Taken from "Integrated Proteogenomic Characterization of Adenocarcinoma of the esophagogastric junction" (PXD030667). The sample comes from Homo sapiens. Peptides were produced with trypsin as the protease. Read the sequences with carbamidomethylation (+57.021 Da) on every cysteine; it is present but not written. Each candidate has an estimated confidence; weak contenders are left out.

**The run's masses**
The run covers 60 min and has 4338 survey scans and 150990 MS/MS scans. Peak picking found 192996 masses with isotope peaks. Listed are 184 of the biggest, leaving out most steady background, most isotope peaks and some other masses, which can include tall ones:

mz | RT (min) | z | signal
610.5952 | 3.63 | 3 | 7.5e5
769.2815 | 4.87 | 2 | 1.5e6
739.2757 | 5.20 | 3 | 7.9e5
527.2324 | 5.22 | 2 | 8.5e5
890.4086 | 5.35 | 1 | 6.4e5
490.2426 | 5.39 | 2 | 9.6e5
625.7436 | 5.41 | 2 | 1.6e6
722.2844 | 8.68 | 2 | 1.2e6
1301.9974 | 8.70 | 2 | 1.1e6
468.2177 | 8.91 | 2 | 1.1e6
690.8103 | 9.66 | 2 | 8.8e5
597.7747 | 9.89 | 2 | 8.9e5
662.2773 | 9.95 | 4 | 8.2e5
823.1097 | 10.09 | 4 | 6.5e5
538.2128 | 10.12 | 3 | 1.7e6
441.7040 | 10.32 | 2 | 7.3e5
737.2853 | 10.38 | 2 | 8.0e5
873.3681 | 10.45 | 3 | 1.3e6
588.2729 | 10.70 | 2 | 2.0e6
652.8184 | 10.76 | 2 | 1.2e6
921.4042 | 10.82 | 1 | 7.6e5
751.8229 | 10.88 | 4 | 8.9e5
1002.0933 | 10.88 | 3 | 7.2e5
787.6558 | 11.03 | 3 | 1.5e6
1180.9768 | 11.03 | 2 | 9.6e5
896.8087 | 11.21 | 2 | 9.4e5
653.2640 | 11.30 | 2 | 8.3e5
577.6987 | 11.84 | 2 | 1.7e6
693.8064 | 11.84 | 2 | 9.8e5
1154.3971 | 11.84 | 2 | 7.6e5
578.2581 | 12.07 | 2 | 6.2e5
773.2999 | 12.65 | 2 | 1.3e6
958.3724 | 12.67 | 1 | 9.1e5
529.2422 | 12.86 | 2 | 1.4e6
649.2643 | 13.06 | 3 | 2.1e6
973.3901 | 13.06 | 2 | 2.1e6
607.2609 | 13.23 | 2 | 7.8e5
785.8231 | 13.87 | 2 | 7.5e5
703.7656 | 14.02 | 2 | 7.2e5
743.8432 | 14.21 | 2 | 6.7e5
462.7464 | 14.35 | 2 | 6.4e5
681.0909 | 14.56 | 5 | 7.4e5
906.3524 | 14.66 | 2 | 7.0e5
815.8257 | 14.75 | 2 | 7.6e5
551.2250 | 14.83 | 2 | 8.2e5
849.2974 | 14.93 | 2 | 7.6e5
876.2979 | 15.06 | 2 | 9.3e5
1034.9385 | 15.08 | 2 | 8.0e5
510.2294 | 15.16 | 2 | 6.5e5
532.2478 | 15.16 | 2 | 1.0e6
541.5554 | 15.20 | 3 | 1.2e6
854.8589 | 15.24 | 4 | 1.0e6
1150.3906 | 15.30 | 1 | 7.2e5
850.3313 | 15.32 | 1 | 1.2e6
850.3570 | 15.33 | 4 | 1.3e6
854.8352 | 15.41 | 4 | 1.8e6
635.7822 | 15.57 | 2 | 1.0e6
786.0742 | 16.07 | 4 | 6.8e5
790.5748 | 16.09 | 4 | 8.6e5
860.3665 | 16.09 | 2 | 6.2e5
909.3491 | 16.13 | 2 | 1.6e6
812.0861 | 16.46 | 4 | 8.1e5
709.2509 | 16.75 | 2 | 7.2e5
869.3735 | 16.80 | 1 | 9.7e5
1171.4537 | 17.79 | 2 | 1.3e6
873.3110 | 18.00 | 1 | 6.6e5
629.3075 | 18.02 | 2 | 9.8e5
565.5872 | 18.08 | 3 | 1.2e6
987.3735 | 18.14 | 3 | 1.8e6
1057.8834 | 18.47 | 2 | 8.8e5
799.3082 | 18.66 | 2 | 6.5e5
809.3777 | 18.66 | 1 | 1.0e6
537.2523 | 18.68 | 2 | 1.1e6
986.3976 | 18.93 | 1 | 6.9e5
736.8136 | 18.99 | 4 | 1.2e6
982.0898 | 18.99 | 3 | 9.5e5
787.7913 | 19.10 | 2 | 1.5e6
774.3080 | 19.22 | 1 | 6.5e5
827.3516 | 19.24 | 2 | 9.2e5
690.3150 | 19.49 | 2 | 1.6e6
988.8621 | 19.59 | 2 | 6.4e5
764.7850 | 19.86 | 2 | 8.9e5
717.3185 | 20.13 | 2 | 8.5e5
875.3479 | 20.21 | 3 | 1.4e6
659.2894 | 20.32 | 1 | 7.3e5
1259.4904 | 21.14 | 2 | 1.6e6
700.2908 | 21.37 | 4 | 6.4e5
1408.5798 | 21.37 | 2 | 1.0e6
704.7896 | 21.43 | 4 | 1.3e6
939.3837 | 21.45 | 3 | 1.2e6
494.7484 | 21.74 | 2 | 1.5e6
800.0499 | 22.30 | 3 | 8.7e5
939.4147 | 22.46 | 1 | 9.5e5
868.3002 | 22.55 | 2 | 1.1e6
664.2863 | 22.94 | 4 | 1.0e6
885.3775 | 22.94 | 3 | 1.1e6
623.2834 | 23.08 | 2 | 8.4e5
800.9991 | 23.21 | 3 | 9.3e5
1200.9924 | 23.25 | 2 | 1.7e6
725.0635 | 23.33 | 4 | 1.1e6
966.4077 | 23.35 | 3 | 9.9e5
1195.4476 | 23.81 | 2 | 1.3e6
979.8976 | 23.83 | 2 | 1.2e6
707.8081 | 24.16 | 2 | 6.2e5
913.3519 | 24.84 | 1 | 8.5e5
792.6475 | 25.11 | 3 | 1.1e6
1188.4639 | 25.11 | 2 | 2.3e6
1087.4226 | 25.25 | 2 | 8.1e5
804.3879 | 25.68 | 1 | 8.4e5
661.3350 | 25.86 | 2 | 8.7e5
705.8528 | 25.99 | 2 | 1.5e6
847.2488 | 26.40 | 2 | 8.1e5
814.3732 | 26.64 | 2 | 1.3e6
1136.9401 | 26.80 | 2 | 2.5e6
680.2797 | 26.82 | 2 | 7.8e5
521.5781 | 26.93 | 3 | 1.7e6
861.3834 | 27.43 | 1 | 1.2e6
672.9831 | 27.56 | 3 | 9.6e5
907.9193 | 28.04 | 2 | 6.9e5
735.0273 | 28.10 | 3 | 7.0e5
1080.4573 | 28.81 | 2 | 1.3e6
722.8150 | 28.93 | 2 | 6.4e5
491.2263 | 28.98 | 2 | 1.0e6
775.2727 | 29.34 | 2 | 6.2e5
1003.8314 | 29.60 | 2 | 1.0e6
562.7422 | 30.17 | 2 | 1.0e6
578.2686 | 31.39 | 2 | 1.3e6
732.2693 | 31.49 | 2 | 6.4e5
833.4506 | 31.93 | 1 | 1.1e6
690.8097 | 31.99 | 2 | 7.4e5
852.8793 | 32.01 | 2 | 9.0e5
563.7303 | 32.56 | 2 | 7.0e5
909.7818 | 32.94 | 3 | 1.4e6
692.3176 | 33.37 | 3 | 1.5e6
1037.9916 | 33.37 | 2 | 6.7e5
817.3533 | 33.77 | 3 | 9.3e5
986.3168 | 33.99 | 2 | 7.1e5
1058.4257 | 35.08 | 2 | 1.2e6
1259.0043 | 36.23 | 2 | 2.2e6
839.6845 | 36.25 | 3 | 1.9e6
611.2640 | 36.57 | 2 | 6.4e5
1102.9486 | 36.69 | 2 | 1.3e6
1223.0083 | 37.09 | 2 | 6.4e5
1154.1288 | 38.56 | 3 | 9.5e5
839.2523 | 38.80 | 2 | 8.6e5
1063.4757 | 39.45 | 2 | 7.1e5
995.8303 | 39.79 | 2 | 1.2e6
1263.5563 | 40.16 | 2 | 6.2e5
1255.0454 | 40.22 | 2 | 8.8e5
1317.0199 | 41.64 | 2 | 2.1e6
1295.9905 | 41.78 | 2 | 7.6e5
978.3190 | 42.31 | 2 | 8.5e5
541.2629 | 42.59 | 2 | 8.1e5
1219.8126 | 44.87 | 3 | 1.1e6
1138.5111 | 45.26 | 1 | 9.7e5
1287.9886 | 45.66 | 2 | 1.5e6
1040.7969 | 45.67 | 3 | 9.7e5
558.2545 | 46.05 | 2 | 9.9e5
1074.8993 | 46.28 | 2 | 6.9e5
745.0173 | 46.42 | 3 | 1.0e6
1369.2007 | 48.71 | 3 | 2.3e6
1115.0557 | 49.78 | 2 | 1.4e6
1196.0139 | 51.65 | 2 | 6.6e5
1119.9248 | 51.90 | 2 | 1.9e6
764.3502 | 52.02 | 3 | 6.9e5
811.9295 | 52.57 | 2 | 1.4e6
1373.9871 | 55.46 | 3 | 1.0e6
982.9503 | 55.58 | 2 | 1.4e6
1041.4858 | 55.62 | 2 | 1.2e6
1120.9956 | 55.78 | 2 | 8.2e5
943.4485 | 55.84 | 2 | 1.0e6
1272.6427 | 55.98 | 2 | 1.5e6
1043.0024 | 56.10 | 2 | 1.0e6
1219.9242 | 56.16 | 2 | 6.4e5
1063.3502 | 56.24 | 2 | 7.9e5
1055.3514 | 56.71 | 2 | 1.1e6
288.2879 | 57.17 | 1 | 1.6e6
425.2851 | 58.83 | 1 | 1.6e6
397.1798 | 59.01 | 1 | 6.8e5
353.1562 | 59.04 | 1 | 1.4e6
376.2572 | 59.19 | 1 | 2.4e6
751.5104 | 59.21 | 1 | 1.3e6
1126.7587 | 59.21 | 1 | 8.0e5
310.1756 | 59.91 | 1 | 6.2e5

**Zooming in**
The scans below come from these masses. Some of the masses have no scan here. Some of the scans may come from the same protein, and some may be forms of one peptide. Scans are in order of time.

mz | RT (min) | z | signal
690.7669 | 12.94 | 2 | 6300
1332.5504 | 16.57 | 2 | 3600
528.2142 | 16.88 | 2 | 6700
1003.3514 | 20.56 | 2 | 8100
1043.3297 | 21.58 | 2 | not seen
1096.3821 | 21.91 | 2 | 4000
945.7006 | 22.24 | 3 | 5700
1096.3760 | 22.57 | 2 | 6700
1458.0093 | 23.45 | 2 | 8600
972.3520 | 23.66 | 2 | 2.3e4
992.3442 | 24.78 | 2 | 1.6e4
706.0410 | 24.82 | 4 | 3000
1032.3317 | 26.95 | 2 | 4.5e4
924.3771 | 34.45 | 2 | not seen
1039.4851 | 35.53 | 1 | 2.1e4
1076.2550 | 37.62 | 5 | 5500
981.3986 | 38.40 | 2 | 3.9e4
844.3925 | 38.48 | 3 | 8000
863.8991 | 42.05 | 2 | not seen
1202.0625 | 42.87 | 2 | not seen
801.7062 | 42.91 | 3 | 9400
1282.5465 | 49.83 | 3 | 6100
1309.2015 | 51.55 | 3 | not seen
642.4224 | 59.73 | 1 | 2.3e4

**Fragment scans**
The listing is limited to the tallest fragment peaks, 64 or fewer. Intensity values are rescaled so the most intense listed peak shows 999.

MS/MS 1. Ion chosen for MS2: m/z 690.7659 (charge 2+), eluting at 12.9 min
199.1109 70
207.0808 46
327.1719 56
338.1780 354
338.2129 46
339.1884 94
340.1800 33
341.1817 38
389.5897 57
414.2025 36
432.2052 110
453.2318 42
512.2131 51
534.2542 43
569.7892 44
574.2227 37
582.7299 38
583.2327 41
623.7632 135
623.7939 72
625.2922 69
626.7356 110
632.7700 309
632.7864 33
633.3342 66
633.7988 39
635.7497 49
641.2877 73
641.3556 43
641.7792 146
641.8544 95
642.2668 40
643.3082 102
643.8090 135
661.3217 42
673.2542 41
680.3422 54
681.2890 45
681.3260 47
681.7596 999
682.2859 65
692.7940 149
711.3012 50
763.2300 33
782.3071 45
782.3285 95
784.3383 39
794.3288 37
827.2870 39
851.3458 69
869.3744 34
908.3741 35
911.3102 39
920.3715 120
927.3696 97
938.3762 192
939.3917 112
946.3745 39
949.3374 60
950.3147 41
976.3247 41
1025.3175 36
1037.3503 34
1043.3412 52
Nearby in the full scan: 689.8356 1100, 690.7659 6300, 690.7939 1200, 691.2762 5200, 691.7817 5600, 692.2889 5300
Leading candidate: ESKSS(ph)DDVDYR 98%
Source protein: DmX-like protein 2 (DMXL2, Q8TDJ6)
Annotated peaks:
327.1719 → b3-H2O
338.1780 → y2
414.2025 → b4-H2O
432.2052 → b4
534.2542 → y4-H2O
574.2227 → y9-NH3++
582.7299 → y9++
583.2327 → y9++ isotope
641.7792 → parent-H3PO4++
681.7596 → parent-H2O++
782.3285 → y6
851.3458 → y7-H3PO4
911.3102 → b8-NH3
938.3762 → y8-H3PO4
949.3374 → y7
1043.3412 → b9

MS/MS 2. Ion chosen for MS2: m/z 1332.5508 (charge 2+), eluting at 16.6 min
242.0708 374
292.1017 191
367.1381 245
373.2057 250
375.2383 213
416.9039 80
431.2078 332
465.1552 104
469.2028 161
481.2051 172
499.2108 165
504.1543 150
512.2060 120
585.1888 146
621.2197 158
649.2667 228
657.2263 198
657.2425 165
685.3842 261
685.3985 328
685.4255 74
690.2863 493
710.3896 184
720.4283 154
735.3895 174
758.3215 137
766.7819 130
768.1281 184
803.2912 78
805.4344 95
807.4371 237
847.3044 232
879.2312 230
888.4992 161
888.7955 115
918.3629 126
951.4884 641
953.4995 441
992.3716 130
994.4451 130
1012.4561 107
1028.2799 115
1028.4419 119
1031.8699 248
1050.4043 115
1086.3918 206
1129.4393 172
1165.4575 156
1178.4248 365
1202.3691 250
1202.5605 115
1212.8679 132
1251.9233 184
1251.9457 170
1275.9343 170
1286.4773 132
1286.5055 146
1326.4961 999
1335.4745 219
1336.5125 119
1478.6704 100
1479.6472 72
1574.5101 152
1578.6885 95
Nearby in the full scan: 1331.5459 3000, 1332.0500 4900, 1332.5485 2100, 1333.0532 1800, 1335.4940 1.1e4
Leading candidate: no reliable match

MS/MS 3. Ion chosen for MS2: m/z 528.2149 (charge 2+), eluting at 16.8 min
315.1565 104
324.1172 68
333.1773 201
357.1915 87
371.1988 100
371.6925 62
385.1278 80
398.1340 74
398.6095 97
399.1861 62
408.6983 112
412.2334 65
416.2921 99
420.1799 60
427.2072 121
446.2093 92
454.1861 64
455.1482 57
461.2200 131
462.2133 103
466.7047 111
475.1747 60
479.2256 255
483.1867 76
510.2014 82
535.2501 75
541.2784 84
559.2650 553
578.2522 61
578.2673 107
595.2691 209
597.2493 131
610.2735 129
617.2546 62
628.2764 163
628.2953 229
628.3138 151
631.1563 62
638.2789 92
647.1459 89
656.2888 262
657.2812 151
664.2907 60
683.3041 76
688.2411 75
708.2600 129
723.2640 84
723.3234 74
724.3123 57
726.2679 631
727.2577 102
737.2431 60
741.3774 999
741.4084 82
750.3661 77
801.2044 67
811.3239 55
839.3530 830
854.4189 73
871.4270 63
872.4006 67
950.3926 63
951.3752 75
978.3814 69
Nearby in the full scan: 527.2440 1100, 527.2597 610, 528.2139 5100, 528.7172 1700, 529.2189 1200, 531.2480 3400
Leading candidate: SEIS(ph)PEGEK 99%
Source protein: Serine/threonine-protein kinase Nek1 (NEK1, Q96PY6)
Annotated peaks:
333.1773 → y3
371.1988 → y7-H3PO4++
399.1861 → b4-H3PO4
420.1799 → y7++
462.2133 → y4
479.2256 → parent-H3PO4++
559.2650 → y5
628.2953 → y6-H3PO4
708.2600 → y6-H2O
723.2640 → b6
726.2679 → y6
741.3774 → y7-H3PO4
839.3530 → y7
950.3926 → y8-H2O
951.3752 → y8-NH3

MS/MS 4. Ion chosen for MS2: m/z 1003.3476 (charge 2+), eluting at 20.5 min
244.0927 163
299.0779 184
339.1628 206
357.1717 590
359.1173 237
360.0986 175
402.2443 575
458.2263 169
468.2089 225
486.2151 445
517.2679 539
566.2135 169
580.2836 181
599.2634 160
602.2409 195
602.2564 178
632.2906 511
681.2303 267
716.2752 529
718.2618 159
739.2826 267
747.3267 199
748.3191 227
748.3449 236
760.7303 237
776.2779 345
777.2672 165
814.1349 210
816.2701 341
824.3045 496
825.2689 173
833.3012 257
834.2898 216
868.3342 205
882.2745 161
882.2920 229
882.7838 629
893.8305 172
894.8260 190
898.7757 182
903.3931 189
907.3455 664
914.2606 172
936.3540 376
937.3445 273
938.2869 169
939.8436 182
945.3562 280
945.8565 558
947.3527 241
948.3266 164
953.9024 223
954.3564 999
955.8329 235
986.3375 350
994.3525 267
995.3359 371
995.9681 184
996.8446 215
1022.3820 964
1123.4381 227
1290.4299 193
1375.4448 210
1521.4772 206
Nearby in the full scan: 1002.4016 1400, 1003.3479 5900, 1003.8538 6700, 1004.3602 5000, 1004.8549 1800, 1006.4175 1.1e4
Leading candidate: ELNEDDS(ph)TDCDDDVQR 95%
Source protein: E3 ubiquitin-protein ligase RNF139 (RNF139, Q8WU17)
Annotated peaks:
244.0927 → int NE
339.1628 → b3-H2O
357.1717 → b3
359.1173 → int NED
402.2443 → y3
458.2263 → a4
468.2089 → b4-H2O
486.2151 → b4
517.2679 → y4
632.2906 → y5
716.2752 → b6
747.3267 → y6
776.2779 → y13-H3PO4++
816.2701 → y13-H2O++
825.2689 → y13++
833.3012 → y14-H3PO4++
882.2920 → y14++
907.3455 → y7
954.3564 → parent-H3PO4++
994.3525 → parent-H2O++
1022.3820 → y8
1123.4381 → y9
1290.4299 → y10

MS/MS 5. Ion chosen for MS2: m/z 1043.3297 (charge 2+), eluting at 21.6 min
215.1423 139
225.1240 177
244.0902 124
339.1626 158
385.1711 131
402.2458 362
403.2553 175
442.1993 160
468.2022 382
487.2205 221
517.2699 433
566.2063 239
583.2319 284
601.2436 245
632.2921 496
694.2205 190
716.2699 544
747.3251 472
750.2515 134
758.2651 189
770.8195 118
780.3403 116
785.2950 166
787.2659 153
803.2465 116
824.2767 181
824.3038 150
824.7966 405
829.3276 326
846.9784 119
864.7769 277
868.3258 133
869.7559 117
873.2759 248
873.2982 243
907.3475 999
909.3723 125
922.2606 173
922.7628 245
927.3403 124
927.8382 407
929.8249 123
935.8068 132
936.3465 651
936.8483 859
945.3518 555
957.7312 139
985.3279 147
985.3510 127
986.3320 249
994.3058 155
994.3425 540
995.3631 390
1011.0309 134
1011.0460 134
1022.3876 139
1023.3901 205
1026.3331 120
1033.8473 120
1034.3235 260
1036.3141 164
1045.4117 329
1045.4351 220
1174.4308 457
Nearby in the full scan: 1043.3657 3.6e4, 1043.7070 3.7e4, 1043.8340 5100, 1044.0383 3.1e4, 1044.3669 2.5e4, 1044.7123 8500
Against scan 4, this peptide measures about 79.96 Da heavier. The peaks in common include scan 4's b6, y3, y4, y5, y6, y7 and y8. Shifted by that mass, divided by the ion's charge: scan 4's y14++ to 922.2606.
Leading candidate: ELNEDDS(ph)T(ph)DCDDDVQR 99%
Source protein: E3 ubiquitin-protein ligase RNF139 (RNF139, Q8WU17)
Annotated peaks:
215.1423 → a2
225.1240 → b2-H2O
339.1626 → b3-H2O
402.2458 → y3
468.2022 → b4-H2O
517.2699 → y4
583.2319 → b5-H2O
601.2436 → b5
632.2921 → y5
694.2205 → y11-H3PO4++
716.2699 → b6
747.3251 → y6
785.2950 → b7-H3PO4
873.2759 → y14-H3PO4++
907.3475 → y7
922.2606 → y14++
922.7628 → y14++ isotope
929.8249 → y15-H3PO4++
994.3425 → parent-H3PO4++
1022.3876 → y8
1034.3235 → parent-H2O++

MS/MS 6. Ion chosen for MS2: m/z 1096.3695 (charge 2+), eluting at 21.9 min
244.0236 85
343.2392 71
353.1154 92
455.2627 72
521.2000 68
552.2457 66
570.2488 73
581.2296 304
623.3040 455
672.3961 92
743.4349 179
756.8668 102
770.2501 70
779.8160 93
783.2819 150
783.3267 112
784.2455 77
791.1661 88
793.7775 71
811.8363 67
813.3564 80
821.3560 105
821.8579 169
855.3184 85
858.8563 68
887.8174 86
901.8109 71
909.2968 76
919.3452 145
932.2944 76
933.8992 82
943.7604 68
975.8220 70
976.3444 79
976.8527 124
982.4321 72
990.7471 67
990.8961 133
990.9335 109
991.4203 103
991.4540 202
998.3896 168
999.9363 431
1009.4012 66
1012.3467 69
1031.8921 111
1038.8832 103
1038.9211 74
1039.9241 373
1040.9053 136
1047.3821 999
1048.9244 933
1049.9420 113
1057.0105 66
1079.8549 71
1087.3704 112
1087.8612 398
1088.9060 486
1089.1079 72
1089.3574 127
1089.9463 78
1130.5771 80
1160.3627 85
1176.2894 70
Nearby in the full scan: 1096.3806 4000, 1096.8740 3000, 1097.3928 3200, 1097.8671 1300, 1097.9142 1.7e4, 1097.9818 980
Leading candidate: KGS(ph)LDSDNDDS(ph)DCPYSEK 85%
Source protein: Electrogenic sodium bicarbonate cotransporter 1 (SLC4A4, Q9Y6R1)
Annotated peaks:
353.1154 → b3
581.2296 → b5
623.3040 → y5
783.2819 → b7
783.3267 → y6
1012.3467 → b9
1047.3821 → parent-H3PO4++
1087.3704 → parent-H2O++
1087.8612 → parent-NH3++

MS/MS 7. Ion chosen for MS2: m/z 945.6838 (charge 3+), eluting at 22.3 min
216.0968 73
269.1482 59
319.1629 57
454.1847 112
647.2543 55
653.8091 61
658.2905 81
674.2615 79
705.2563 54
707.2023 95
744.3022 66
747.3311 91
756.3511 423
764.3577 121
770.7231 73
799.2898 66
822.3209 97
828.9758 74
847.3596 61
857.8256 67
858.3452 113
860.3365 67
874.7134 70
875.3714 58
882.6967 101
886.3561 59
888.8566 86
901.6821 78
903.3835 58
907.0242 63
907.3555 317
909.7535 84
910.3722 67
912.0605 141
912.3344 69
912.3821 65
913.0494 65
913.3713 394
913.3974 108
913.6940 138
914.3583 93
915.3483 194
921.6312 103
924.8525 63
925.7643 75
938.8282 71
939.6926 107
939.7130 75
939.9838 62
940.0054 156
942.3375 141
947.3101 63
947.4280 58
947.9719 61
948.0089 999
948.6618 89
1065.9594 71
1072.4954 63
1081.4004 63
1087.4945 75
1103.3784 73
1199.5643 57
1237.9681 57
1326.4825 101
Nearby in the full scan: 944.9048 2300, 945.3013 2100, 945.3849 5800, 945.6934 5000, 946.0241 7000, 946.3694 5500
Leading candidate: EAAAESDRELNEDDS(ph)TDCDDDVQR 65%; else EAAAESDRELNEDDST(ph)DCDDDVQR 25%
These differ only in where the modification sits.
Source protein: E3 ubiquitin-protein ligase RNF139 (RNF139, Q8WU17)
Annotated peaks (top candidate):
454.1847 → y7++
658.2905 → b12++
674.2615 → b7
747.3311 → y6
858.3452 → b16-H3PO4++
907.3555 → y7
938.8282 → y15++
939.6926 → parent-H2O+++
940.0054 → parent-NH3+++
1072.4954 → b10
1081.4004 → y17++

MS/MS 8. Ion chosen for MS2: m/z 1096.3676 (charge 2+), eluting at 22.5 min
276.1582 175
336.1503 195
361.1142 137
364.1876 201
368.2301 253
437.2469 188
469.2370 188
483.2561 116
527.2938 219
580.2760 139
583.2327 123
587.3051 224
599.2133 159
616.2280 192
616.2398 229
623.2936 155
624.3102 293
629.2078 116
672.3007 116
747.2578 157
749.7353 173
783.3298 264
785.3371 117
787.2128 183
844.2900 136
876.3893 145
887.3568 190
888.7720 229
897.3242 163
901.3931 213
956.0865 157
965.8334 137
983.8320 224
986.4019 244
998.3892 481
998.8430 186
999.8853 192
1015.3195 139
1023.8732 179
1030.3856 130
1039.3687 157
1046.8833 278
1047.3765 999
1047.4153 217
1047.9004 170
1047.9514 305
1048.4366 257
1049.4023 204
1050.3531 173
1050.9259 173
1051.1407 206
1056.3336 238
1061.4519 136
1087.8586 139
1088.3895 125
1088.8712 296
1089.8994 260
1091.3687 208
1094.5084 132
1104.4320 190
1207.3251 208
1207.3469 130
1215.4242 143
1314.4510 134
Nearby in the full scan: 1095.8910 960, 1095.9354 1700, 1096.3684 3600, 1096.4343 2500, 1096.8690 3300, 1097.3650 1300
Leading candidate: KGS(ph)LDS(ph)DNDDSDCPYSEK 70%; else KGS(ph)LDSDNDDS(ph)DCPYSEK 10%; else KGSLDS(ph)DNDDS(ph)DCPYSEK 5%
These differ only in where the modification sits.
Source protein: Electrogenic sodium bicarbonate cotransporter 1 (SLC4A4, Q9Y6R1)
Annotated peaks (top candidate):
276.1582 → y2
368.2301 → b4-H3PO4
483.2561 → b5-H3PO4
599.2133 → y10-H2O++
623.2936 → y5
783.3298 → y6
1047.3765 → parent-H3PO4++
1087.8586 → parent-NH3++
1207.3469 → b10
1215.4242 → y10

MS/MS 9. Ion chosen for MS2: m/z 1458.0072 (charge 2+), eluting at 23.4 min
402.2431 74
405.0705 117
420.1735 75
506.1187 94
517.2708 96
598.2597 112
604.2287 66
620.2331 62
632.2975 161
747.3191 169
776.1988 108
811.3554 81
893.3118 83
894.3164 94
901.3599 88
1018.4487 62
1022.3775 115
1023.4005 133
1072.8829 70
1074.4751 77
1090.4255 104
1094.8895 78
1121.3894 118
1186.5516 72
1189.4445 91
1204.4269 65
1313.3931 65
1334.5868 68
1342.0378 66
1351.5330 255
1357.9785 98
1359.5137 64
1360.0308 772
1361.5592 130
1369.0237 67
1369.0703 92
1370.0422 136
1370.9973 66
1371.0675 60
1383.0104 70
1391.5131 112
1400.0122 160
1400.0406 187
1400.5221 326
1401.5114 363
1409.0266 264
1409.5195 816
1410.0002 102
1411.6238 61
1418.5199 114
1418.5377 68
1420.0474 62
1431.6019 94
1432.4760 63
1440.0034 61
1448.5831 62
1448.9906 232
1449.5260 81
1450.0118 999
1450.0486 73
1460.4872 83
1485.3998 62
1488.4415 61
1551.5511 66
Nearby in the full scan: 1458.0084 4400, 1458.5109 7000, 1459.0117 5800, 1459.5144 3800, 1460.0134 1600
Against scan 5, the neutral mass is about 829.36 Da heavier. Shared peaks include scan 5's y3, y4, y5, y6 and y8.
Leading candidate: EAAAES(ph)DRELNEDDS(ph)TDCDDDVQR 55%; else EAAAES(ph)DRELNEDDST(ph)DCDDDVQR 25%; else EAAAESDRELNEDDS(ph)T(ph)DCDDDVQR 10%
These differ only in where the modification sits.
Source protein: E3 ubiquitin-protein ligase RNF139 (RNF139, Q8WU17)
Annotated peaks (top candidate):
402.2431 → y3
517.2708 → y4
632.2975 → y5
747.3191 → y6
1022.3775 → y8
1072.8829 → y17-NH3++
1357.9785 → y22++
1409.0266 → parent-H3PO4++
1409.5195 → parent-H3PO4++ isotope
1448.9906 → parent-H2O++
1551.5511 → y13-H3PO4

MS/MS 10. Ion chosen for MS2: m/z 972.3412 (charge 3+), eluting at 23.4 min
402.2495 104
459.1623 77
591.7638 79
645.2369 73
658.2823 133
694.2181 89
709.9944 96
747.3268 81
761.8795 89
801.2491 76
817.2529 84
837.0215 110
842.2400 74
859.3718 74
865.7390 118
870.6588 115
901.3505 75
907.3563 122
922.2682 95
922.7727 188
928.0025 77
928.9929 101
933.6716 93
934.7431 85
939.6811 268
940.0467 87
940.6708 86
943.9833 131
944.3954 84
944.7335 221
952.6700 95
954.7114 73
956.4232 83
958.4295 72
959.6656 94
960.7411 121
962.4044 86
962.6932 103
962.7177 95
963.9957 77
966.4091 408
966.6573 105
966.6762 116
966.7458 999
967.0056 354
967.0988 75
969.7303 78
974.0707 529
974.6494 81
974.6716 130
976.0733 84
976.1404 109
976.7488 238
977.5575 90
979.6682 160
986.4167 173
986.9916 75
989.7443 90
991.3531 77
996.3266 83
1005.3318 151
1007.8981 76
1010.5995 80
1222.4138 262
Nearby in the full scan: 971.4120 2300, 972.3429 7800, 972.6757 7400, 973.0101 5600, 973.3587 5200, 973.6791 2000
Leading candidate: EAAAESDRELNEDDS(ph)T(ph)DCDDDVQR 40%; else EAAAES(ph)DRELNEDDS(ph)TDCDDDVQR 35%; else EAAAES(ph)DRELNEDDST(ph)DCDDDVQR 15%
These differ only in where the modification sits.
Source protein: E3 ubiquitin-protein ligase RNF139 (RNF139, Q8WU17)
Annotated peaks (top candidate):
402.2495 → y3
658.2823 → b12++
694.2181 → y11-H3PO4++
747.3268 → y6
907.3563 → y7
922.2682 → y14++
922.7727 → y14++ isotope
939.6811 → parent-H3PO4+++
966.6762 → parent-NH3+++
967.0056 → parent-NH3+++ isotope
996.3266 → b17-NH3++
1222.4138 → y19++

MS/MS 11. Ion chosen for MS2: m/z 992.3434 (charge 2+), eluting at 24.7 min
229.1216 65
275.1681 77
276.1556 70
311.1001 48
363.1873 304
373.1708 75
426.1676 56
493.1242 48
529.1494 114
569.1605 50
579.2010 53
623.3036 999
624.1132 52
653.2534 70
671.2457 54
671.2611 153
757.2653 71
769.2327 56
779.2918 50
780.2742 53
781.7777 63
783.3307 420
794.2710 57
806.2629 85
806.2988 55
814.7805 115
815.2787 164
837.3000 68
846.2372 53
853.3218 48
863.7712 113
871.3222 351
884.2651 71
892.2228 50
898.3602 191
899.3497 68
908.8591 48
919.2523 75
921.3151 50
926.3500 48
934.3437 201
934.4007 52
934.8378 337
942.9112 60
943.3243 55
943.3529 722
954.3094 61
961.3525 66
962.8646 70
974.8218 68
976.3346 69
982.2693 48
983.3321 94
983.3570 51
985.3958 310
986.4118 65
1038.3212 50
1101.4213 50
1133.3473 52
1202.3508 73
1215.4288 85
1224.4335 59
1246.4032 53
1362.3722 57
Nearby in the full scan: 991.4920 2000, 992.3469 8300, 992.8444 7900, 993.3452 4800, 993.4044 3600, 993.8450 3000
Against scan 6, this peptide measures about 208.05 Da lighter. Shared peaks include scan 6's y5 and y6. Moved by the same mass: scan 6's b5 to 373.1708 (b4 here).
Leading candidate: GSLDS(ph)DNDDSDCPYSEK 99%
Source protein: Electrogenic sodium bicarbonate cotransporter 1 (SLC4A4, Q9Y6R1)
Annotated peaks:
276.1556 → y2
363.1873 → y3
373.1708 → b4
623.3036 → y5
671.2611 → b7-H3PO4
757.2653 → y13-H3PO4++
769.2327 → b7
783.3307 → y6
806.2629 → y13++
814.7805 → y14-H3PO4++
815.2787 → y14-H3PO4++ isotope
863.7712 → y14++
871.3222 → y15-H3PO4++
884.2651 → b8
898.3602 → y7
943.3529 → parent-H3PO4++
982.2693 → b9-NH3
983.3321 → parent-H2O++
985.3958 → y8
1215.4288 → y10

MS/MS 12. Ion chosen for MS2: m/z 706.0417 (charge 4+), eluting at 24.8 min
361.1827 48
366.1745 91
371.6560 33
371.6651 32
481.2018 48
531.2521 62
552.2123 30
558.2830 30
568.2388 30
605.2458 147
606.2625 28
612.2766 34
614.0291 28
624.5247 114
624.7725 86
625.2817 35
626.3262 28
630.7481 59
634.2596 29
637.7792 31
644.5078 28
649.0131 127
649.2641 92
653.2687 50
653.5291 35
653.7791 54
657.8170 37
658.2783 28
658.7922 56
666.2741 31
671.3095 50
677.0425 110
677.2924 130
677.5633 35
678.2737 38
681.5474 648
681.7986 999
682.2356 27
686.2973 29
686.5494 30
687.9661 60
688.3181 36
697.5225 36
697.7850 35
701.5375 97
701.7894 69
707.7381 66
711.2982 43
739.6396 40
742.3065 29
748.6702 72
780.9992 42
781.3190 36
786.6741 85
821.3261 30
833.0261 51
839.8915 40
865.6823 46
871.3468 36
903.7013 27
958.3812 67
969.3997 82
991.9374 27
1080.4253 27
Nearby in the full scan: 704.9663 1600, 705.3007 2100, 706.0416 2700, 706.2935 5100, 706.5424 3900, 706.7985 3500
Leading candidate: LDHDLS(ph)LDRESEAGTGSSEHEDGER 50%; else LDHDLSLDRES(ph)EAGTGSSEHEDGER 35%
These differ only in where the modification sits.
Source protein: DmX-like protein 2 (DMXL2, Q8TDJ6)
Annotated peaks (top candidate):
361.1827 → y3
366.1745 → b3
371.6560 → y6++
481.2018 → b4
552.2123 → int S(ph)LDR
605.2458 → y5
630.7481 → y12++
637.7792 → b10++
649.0131 → y23++++
649.2641 → y23++++ isotope
666.2741 → y13++
681.5474 → parent-H3PO4++++
681.7986 → parent-H3PO4++++ isotope
701.5375 → parent-H2O++++
701.7894 → parent-NH3++++
739.6396 → b20+++
742.3065 → y6
780.9992 → y21+++
781.3190 → b13++
839.8915 → b16-H3PO4++
871.3468 → y7
958.3812 → y8

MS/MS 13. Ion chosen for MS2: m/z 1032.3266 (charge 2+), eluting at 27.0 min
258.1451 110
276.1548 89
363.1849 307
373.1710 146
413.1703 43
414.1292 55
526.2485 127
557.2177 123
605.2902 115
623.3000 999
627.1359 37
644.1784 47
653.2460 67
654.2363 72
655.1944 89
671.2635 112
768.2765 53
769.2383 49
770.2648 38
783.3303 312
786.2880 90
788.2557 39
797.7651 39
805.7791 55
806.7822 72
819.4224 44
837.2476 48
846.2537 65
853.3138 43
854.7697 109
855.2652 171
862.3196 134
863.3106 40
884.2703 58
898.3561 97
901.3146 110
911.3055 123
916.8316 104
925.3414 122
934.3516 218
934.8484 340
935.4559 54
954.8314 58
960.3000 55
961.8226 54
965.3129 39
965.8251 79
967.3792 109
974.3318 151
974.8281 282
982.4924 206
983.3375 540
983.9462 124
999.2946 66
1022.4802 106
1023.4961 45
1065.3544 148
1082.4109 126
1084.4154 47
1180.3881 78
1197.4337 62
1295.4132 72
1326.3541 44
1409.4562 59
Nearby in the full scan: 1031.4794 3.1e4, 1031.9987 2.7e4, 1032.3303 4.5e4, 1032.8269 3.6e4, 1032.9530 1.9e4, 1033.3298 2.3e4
Against scan 11, this peptide measures about 79.97 Da heavier. Recurring here: scan 11's b4, b7, b8, y2, y3, y5, y6 and y7. Shifted by that mass, divided by the ion's charge: scan 11's y8 to 1065.3544, y10 to 1295.4132, y13++ to 846.2537.
Leading candidate: GSLDS(ph)DNDDS(ph)DCPYSEK 99%
Source protein: Electrogenic sodium bicarbonate cotransporter 1 (SLC4A4, Q9Y6R1)
Annotated peaks:
258.1451 → b3
276.1548 → y2
363.1849 → y3
373.1710 → b4
526.2485 → y4
557.2177 → b6-H3PO4
605.2902 → y5-H2O
623.3000 → y5
655.1944 → b6
671.2635 → b7-H3PO4
769.2383 → b7
783.3303 → y6
786.2880 → b8-H3PO4
837.2476 → y13-H2O++
846.2537 → y13++
854.7697 → y14-H3PO4++
855.2652 → y14-H3PO4++ isotope
884.2703 → b8
898.3561 → y7
901.3146 → b9-H3PO4
911.3055 → y15-H3PO4++
954.8314 → y16-H3PO4++
960.3000 → y15++
967.3792 → y8-H3PO4
983.3375 → parent-H3PO4++
999.2946 → b9
1065.3544 → y8
1082.4109 → y9-H3PO4
1180.3881 → y9
1197.4337 → y10-H3PO4
1295.4132 → y10
1409.4562 → y11

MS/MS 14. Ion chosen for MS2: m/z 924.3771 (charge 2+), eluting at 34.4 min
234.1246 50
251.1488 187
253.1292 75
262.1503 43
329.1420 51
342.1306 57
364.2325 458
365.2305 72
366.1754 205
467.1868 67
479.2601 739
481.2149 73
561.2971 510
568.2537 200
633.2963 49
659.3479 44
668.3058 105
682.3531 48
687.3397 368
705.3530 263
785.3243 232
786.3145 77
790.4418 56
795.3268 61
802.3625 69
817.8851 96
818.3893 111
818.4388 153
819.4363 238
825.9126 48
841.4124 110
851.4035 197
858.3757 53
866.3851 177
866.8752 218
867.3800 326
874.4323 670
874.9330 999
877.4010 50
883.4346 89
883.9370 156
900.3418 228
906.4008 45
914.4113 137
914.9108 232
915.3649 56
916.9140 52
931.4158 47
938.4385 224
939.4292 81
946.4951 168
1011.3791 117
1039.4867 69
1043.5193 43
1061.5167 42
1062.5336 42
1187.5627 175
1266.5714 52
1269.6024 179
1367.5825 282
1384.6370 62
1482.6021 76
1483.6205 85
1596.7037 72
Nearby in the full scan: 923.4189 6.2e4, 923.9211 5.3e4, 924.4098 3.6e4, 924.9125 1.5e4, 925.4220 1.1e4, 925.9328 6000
Leading candidate: NVDSS(ph)PETSPSVSPMPH 70%; else NVDS(ph)SPETSPSVSPMPH 20%
These differ only in where the modification sits.
Source protein: DmX-like protein 2 (DMXL2, Q8TDJ6)
Annotated peaks (top candidate):
253.1292 → y2
329.1420 → b3
481.2149 → y4
568.2537 → y5
633.2963 → y12++
851.4035 → y8
915.3649 → parent-H2O++
938.4385 → y9
1039.4867 → y10

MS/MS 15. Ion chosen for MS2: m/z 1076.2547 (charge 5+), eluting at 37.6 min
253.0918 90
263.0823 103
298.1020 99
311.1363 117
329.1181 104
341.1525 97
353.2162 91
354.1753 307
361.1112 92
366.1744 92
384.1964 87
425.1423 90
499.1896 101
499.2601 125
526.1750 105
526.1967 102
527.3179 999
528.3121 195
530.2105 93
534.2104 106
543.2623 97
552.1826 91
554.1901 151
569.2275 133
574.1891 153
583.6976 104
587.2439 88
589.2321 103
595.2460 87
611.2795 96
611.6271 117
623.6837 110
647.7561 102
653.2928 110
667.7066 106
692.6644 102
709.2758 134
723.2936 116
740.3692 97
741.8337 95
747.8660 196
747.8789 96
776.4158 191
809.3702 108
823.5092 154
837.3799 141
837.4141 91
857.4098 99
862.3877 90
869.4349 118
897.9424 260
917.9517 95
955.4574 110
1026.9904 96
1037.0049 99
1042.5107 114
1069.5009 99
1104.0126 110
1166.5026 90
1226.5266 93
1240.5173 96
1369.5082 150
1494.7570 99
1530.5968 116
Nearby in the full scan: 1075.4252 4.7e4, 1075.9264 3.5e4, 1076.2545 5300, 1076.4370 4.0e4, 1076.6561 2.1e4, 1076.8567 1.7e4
Leading candidate: unassigned

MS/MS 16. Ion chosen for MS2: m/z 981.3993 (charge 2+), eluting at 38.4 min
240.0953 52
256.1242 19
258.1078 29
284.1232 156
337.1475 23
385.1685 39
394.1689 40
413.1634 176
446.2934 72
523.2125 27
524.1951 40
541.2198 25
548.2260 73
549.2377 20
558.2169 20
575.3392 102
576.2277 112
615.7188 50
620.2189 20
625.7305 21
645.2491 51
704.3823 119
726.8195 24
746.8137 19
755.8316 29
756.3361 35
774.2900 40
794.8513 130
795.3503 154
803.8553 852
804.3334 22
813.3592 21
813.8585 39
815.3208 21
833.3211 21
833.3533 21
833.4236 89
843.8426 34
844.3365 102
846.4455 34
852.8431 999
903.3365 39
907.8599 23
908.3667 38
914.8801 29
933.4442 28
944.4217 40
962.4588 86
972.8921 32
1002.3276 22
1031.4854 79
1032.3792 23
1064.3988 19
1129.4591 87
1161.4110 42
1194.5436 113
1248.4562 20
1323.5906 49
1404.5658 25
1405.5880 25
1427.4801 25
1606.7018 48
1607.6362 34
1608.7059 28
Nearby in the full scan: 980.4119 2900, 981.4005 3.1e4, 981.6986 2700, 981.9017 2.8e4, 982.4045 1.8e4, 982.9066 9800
Leading candidate: EQPGEEYS(ph)EEEESVLK 99%
Source protein: Serine/threonine-protein kinase Nek1 (NEK1, Q96PY6)
Annotated peaks:
240.0953 → b2-H2O
258.1078 → b2
284.1232 → int PGE
337.1475 → b3-H2O
394.1689 → b4-H2O
413.1634 → int PGEE
446.2934 → y4
523.2125 → b5-H2O
524.1951 → b5-NH3
541.2198 → b5
575.3392 → y5
576.2277 → int PGEEY
704.3823 → y6
726.8195 → y12-H3PO4++
803.8553 → y14-H3PO4++
804.3334 → y13++
815.3208 → b7-H2O
833.3211 → b7
833.4236 → y7
843.8426 → y14-H2O++
844.3365 → y14-NH3++
852.8431 → y14++
907.8599 → y15-H2O++
908.3667 → y15-NH3++
962.4588 → y8
972.8921 → parent-NH3++
1031.4854 → y9-H3PO4
1129.4591 → y9
1194.5436 → y10-H3PO4
1323.5906 → y11-H3PO4
1404.5658 → y11-NH3
1606.7018 → y14-H3PO4
1607.6362 → y13

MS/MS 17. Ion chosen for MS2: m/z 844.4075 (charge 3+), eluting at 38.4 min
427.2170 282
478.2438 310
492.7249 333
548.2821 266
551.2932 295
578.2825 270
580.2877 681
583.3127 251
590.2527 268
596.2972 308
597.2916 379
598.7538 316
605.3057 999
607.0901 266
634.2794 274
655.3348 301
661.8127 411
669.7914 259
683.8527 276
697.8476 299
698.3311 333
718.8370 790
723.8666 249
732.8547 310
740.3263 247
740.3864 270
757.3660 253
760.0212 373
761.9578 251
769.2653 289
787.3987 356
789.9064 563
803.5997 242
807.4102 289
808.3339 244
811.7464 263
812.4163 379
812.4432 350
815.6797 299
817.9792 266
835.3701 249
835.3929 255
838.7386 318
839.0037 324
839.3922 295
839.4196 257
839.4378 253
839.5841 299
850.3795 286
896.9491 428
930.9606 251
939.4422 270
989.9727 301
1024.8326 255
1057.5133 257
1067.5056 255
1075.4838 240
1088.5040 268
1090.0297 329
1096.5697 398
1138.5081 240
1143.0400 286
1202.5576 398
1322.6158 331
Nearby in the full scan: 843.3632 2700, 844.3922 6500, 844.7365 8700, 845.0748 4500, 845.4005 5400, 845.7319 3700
Leading candidate: KVQCISHEINPSAIVDS(ph)PVETK 85%
Source protein: Serine/threonine-protein kinase Nek1 (NEK1, Q96PY6)
Annotated peaks:
427.2170 → b7++
548.2821 → b9++
596.2972 → b10-H2O++
605.3057 → b10++
661.8127 → y12++
718.8370 → y13++
723.8666 → b13-H2O++
732.8547 → b13++
740.3263 → y6
757.3660 → y7-H3PO4
811.7464 → parent-H3PO4+++
838.7386 → parent-NH3+++
930.9606 → b17-H3PO4++
1067.5056 → y9
1088.5040 → y19++
1322.6158 → y12

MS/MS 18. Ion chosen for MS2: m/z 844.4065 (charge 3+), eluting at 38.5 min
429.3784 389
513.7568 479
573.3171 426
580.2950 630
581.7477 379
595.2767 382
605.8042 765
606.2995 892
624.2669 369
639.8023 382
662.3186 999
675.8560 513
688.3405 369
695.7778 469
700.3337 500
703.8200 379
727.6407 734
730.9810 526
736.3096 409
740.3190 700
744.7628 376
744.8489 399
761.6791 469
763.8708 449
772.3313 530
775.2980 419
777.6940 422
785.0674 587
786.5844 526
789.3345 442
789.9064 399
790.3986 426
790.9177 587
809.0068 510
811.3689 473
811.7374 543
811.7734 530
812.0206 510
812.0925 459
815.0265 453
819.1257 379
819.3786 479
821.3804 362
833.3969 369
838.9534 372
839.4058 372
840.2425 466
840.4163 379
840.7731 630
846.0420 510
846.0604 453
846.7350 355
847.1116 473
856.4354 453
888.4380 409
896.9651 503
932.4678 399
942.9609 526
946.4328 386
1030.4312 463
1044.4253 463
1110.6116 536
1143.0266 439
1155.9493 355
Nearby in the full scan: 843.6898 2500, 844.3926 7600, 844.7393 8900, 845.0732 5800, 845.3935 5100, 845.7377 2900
Leading candidate: KVQCISHEINPSAIVDS(ph)PVETK 60%; else T(ph)SPVADAAGWVDVDKETLQHRR 10%
The evidence is split between these peptides.
Source protein: Serine/threonine-protein kinase Nek1 (NEK1, Q96PY6), if the peptide is right
Annotated peaks (top candidate):
573.3171 → y5
688.3405 → b12-H2O++
740.3190 → y6
790.9177 → y15-H3PO4++
811.7374 → parent-H3PO4+++
838.9534 → b15++
856.4354 → y8-H3PO4

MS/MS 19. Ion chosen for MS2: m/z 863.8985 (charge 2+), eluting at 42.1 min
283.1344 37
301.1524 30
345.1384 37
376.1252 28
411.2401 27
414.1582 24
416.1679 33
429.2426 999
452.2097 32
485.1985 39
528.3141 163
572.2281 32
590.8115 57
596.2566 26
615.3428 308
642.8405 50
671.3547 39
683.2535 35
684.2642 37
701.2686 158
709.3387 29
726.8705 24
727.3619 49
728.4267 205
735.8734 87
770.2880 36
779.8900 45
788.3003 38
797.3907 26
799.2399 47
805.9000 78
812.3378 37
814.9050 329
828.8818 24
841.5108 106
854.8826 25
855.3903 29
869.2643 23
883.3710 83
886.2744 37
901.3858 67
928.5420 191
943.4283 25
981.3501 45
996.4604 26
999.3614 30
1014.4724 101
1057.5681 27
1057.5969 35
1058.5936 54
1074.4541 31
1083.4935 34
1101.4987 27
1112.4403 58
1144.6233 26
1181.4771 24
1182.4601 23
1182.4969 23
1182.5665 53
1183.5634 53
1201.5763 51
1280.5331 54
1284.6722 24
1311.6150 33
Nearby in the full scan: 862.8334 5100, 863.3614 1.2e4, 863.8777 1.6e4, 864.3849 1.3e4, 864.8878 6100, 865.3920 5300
Leading candidate: ASEGAS(ph)SESLLSVPGQK 95%
Source protein: DmX-like protein 2 (DMXL2, Q8TDJ6)
Annotated peaks:
345.1384 → b4
429.2426 → y4
485.1985 → b6-H3PO4
528.3141 → y5
572.2281 → b7-H3PO4
615.3428 → y6
642.8405 → y13-H3PO4++
671.3547 → y14-H3PO4++
701.2686 → b8-H3PO4
728.4267 → y7
735.8734 → y15-H3PO4++
788.3003 → b9-H3PO4
799.2399 → b8
814.9050 → parent-H3PO4++
841.5108 → y8
854.8826 → parent-H2O++
855.3903 → parent-NH3++
886.2744 → b9
901.3858 → b10-H3PO4
928.5420 → y9
981.3501 → b10-H2O
999.3614 → b10
1014.4724 → b11-H3PO4
1057.5969 → y10
1101.4987 → b12-H3PO4
1112.4403 → b11
1144.6233 → y11
1181.4771 → b12-H2O
1280.5331 → b13-H2O
1284.6722 → y13-H3PO4
1311.6150 → y12

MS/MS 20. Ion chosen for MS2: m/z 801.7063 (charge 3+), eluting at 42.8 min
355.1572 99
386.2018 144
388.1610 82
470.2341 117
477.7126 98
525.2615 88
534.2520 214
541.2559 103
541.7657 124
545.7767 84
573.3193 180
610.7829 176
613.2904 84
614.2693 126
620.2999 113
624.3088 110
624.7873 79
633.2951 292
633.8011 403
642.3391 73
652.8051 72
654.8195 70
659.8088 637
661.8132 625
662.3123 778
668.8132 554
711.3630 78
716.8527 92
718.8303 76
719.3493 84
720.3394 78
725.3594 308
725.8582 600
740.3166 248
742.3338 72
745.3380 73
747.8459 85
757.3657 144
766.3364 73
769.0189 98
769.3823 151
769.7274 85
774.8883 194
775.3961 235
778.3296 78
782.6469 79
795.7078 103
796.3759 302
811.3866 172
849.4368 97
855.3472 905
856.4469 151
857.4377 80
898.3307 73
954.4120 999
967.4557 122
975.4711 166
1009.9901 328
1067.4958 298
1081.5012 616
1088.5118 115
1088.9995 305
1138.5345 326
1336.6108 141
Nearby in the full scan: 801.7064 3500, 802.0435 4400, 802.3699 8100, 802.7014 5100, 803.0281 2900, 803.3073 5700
Against scan 17, the neutral mass is about 128.10 Da lighter. The peaks in common include that scan's y6, y9, y12++, y13++ and y19++. Shifted by that mass, divided by the ion's charge: scan 17's b10++ to 541.2559 (b9++ here), b13++ to 668.8132 (b12++ here).
Leading candidate: VQCISHEINPSAIVDS(ph)PVETK 98%
Source protein: Serine/threonine-protein kinase Nek1 (NEK1, Q96PY6)
Annotated peaks:
388.1610 → b3
477.7126 → y8++
534.2520 → y9++
541.2559 → b9++
573.3193 → y5
613.2904 → y11++
624.7873 → b11-NH3++
633.2951 → b11++
633.8011 → b11++ isotope
642.3391 → y6-H3PO4
652.8051 → y12-H2O++
659.8088 → b12-H2O++
661.8132 → y12++
662.3123 → y12++ isotope
668.8132 → b12++
716.8527 → b13-NH3++
718.8303 → y13++
725.3594 → b13++
740.3166 → y6
757.3657 → y7-H3PO4
774.8883 → b14++
775.3961 → b14++ isotope
795.7078 → parent-H2O+++
855.3472 → y7
856.4469 → y8-H3PO4
954.4120 → y8
967.4557 → b8
1067.4958 → y9
1081.5012 → b9
1088.5118 → y19++
1138.5345 → y10
1336.6108 → b12

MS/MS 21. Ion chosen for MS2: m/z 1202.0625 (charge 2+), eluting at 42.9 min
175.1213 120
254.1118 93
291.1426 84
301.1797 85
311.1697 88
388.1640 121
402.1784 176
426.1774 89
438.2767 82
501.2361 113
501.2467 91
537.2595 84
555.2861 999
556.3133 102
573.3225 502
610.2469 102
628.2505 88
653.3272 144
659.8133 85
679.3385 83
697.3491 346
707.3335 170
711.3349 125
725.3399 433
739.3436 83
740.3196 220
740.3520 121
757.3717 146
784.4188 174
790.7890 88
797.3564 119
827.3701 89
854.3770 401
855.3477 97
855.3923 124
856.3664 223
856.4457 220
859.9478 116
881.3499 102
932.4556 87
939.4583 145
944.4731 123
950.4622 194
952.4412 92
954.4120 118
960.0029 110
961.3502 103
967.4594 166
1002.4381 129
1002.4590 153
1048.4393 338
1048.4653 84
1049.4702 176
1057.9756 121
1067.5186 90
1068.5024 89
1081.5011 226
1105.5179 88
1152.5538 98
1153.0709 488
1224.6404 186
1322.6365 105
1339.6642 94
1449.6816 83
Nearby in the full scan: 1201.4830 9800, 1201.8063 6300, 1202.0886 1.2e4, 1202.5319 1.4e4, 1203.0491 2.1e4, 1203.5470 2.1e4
Same neutral mass as scan 20, at another charge and at about the same time. Recurring here: scan 20's b3, b8, b9, y5, y6, y7, y8 and y9.
Leading candidate: VQCISHEINPSAIVDS(ph)PVETK 98%
Source protein: Serine/threonine-protein kinase Nek1 (NEK1, Q96PY6)
Annotated peaks:
388.1640 → b3
402.1784 → int QCI
501.2467 → b4
573.3225 → y5
659.8133 → b12-H2O++
707.3335 → b6-H2O
725.3399 → b6
740.3196 → y6
757.3717 → y7-H3PO4
854.3770 → b7
855.3477 → y7
856.4457 → y8-H3PO4
954.4120 → y8
967.4594 → b8
1067.5186 → y9
1081.5011 → b9
1153.0709 → parent-H3PO4++
1224.6404 → y12-H3PO4
1322.6365 → y12

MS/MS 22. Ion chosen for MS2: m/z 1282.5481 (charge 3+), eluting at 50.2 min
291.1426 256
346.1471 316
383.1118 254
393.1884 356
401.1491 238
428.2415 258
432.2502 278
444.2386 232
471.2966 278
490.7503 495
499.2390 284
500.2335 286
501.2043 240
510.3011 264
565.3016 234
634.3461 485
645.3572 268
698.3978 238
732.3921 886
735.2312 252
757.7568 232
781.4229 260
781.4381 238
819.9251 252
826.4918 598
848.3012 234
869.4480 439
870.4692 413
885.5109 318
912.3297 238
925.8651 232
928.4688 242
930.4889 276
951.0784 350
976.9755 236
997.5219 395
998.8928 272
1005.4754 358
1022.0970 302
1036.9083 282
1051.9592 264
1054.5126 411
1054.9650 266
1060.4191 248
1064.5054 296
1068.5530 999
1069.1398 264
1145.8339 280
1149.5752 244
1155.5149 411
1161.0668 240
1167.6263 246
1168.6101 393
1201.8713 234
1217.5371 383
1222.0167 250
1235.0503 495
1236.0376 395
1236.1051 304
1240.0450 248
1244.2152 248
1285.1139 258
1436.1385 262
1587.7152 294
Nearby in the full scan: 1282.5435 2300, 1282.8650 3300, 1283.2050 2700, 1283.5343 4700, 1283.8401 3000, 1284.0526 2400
Leading candidate: VPAPDTSIEETES(ph)DASS(ph)DSEDVSAVVAQHSLTQQR 10%; else VPAPDTSIEETESDAS(ph)S(ph)DSEDVSAVVAQHSLTQQR 10%; else VPAPDTSIEETES(ph)DAS(ph)SDSEDVSAVVAQHSLTQQR 5%; else VPAPDTS(ph)IEETES(ph)DASSDSEDVSAVVAQHSLTQQR 5%
These differ only in where the modification sits.
Source protein: E3 ubiquitin-protein ligase RNF146 (RNF146, Q9NTX7), if the peptide is right
Annotated peaks (top candidate):
490.7503 → y8-NH3++
645.3572 → y5
732.3921 → y6
781.4229 → b8
819.9251 → y15++
869.4480 → y7
976.9755 → y18-NH3++
997.5219 → y8
1068.5530 → y9
1167.6263 → y10
1240.0450 → y23-H3PO4++

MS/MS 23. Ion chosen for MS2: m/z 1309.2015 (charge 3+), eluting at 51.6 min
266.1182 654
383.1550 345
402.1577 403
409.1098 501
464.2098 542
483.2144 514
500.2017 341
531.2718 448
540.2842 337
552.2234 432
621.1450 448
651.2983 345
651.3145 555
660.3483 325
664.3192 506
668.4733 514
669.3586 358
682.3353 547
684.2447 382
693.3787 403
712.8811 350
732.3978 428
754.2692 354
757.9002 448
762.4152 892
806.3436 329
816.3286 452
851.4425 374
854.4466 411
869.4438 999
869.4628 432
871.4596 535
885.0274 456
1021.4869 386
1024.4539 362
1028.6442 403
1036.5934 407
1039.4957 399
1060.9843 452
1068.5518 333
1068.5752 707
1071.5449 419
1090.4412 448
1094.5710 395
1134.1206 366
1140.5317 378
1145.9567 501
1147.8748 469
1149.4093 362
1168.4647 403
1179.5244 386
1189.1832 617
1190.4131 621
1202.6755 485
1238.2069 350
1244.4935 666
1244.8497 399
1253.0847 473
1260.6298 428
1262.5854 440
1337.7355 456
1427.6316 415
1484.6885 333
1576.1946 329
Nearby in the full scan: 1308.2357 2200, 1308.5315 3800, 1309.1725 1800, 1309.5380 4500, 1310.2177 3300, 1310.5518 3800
Leading candidate: VPAPDTSIEETES(ph)DASS(ph)DS(ph)EDVSAVVAQHSLTQQR 10%; else VPAPDTSIEETES(ph)DAS(ph)S(ph)DSEDVSAVVAQHSLTQQR 10%; else VPAPDTSIEETES(ph)DAS(ph)SDS(ph)EDVSAVVAQHSLTQQR 10%; else VPAPDTSIEETESDAS(ph)S(ph)DS(ph)EDVSAVVAQHSLTQQR 5%
These differ only in where the modification sits.
Source protein: E3 ubiquitin-protein ligase RNF146 (RNF146, Q9NTX7), if the peptide is right
Annotated peaks (top candidate):
669.3586 → y12++
712.8811 → y13++
732.3978 → y6
762.4152 → y14++
851.4425 → y7-H2O
869.4628 → y7
1021.4869 → b10-H2O
1039.4957 → b10
1068.5518 → y9
1140.5317 → b11
1337.7355 → y12

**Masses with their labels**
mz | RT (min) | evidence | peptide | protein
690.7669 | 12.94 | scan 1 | ESKSS(ph)DDVDYR | DMXL2
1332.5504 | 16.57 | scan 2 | not assigned | -
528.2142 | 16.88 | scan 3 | SEIS(ph)PEGEK | NEK1
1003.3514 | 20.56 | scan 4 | ELNEDDS(ph)TDCDDDVQR | RNF139
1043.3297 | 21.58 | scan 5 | ELNEDDS(ph)T(ph)DCDDDVQR | RNF139
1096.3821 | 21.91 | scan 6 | KGS(ph)LDSDNDDS(ph)DCPYSEK | SLC4A4
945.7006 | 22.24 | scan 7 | EAAAESDRELNEDDS(ph)TDCDDDVQR (site uncertain) | RNF139
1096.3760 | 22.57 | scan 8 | KGS(ph)LDS(ph)DNDDSDCPYSEK (site uncertain) | SLC4A4
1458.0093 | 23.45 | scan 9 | EAAAES(ph)DRELNEDDS(ph)TDCDDDVQR (site uncertain) | RNF139
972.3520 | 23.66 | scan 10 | EAAAESDRELNEDDS(ph)T(ph)DCDDDVQR (site uncertain) | RNF139
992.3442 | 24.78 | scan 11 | GSLDS(ph)DNDDSDCPYSEK | SLC4A4
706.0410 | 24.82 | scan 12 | LDHDLS(ph)LDRESEAGTGSSEHEDGER (site uncertain) | DMXL2
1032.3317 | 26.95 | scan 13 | GSLDS(ph)DNDDS(ph)DCPYSEK | SLC4A4
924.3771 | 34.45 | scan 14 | NVDSS(ph)PETSPSVSPMPH (site uncertain) | DMXL2
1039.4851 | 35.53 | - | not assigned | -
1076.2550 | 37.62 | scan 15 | not assigned | -
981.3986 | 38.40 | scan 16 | EQPGEEYS(ph)EEEESVLK | NEK1
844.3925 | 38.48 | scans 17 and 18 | KVQCISHEINPSAIVDS(ph)PVETK | NEK1
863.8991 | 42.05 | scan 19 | ASEGAS(ph)SESLLSVPGQK | DMXL2
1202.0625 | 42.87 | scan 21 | VQCISHEINPSAIVDS(ph)PVETK | NEK1
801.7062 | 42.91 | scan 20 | VQCISHEINPSAIVDS(ph)PVETK | NEK1
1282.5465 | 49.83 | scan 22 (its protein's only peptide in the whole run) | VPAPDTSIEETES(ph)DASS(ph)DSEDVSAVVAQHSLTQQR (only a guess) | RNF146, if the peptide is right (rests on one peptide)
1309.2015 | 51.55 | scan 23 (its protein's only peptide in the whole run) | VPAPDTSIEETES(ph)DASS(ph)DS(ph)EDVSAVVAQHSLTQQR (only a guess) | RNF146, if the peptide is right (rests on one peptide)
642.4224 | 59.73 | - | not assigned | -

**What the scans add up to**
- Scans 1, 12, 14 and 19: 4 peptides of DmX-like protein 2 (DMXL2, Q8TDJ6). These scans cover residues 446-470, 924-957 and 2708-2718 of its 3036 residues.
- Scans 3, 16, 17, 20 and 21: 4 peptides of Serine/threonine-protein kinase Nek1 (NEK1, Q96PY6). These scans cover residues 834-842, 852-873 and 1119-1134 of its 1258 residues. Scan 18 may belong here too.
- Scans 4, 5, 7, 9 and 10: 2 peptides of E3 ubiquitin-protein ligase RNF139 (RNF139, Q8WU17). These scans cover residues 620-643 of its 664 residues.
- Scans 6, 8, 11 and 13: 2 peptides of Electrogenic sodium bicarbonate cotransporter 1 (SLC4A4, Q9Y6R1). These scans cover residues 1024-1041 of its 1079 residues.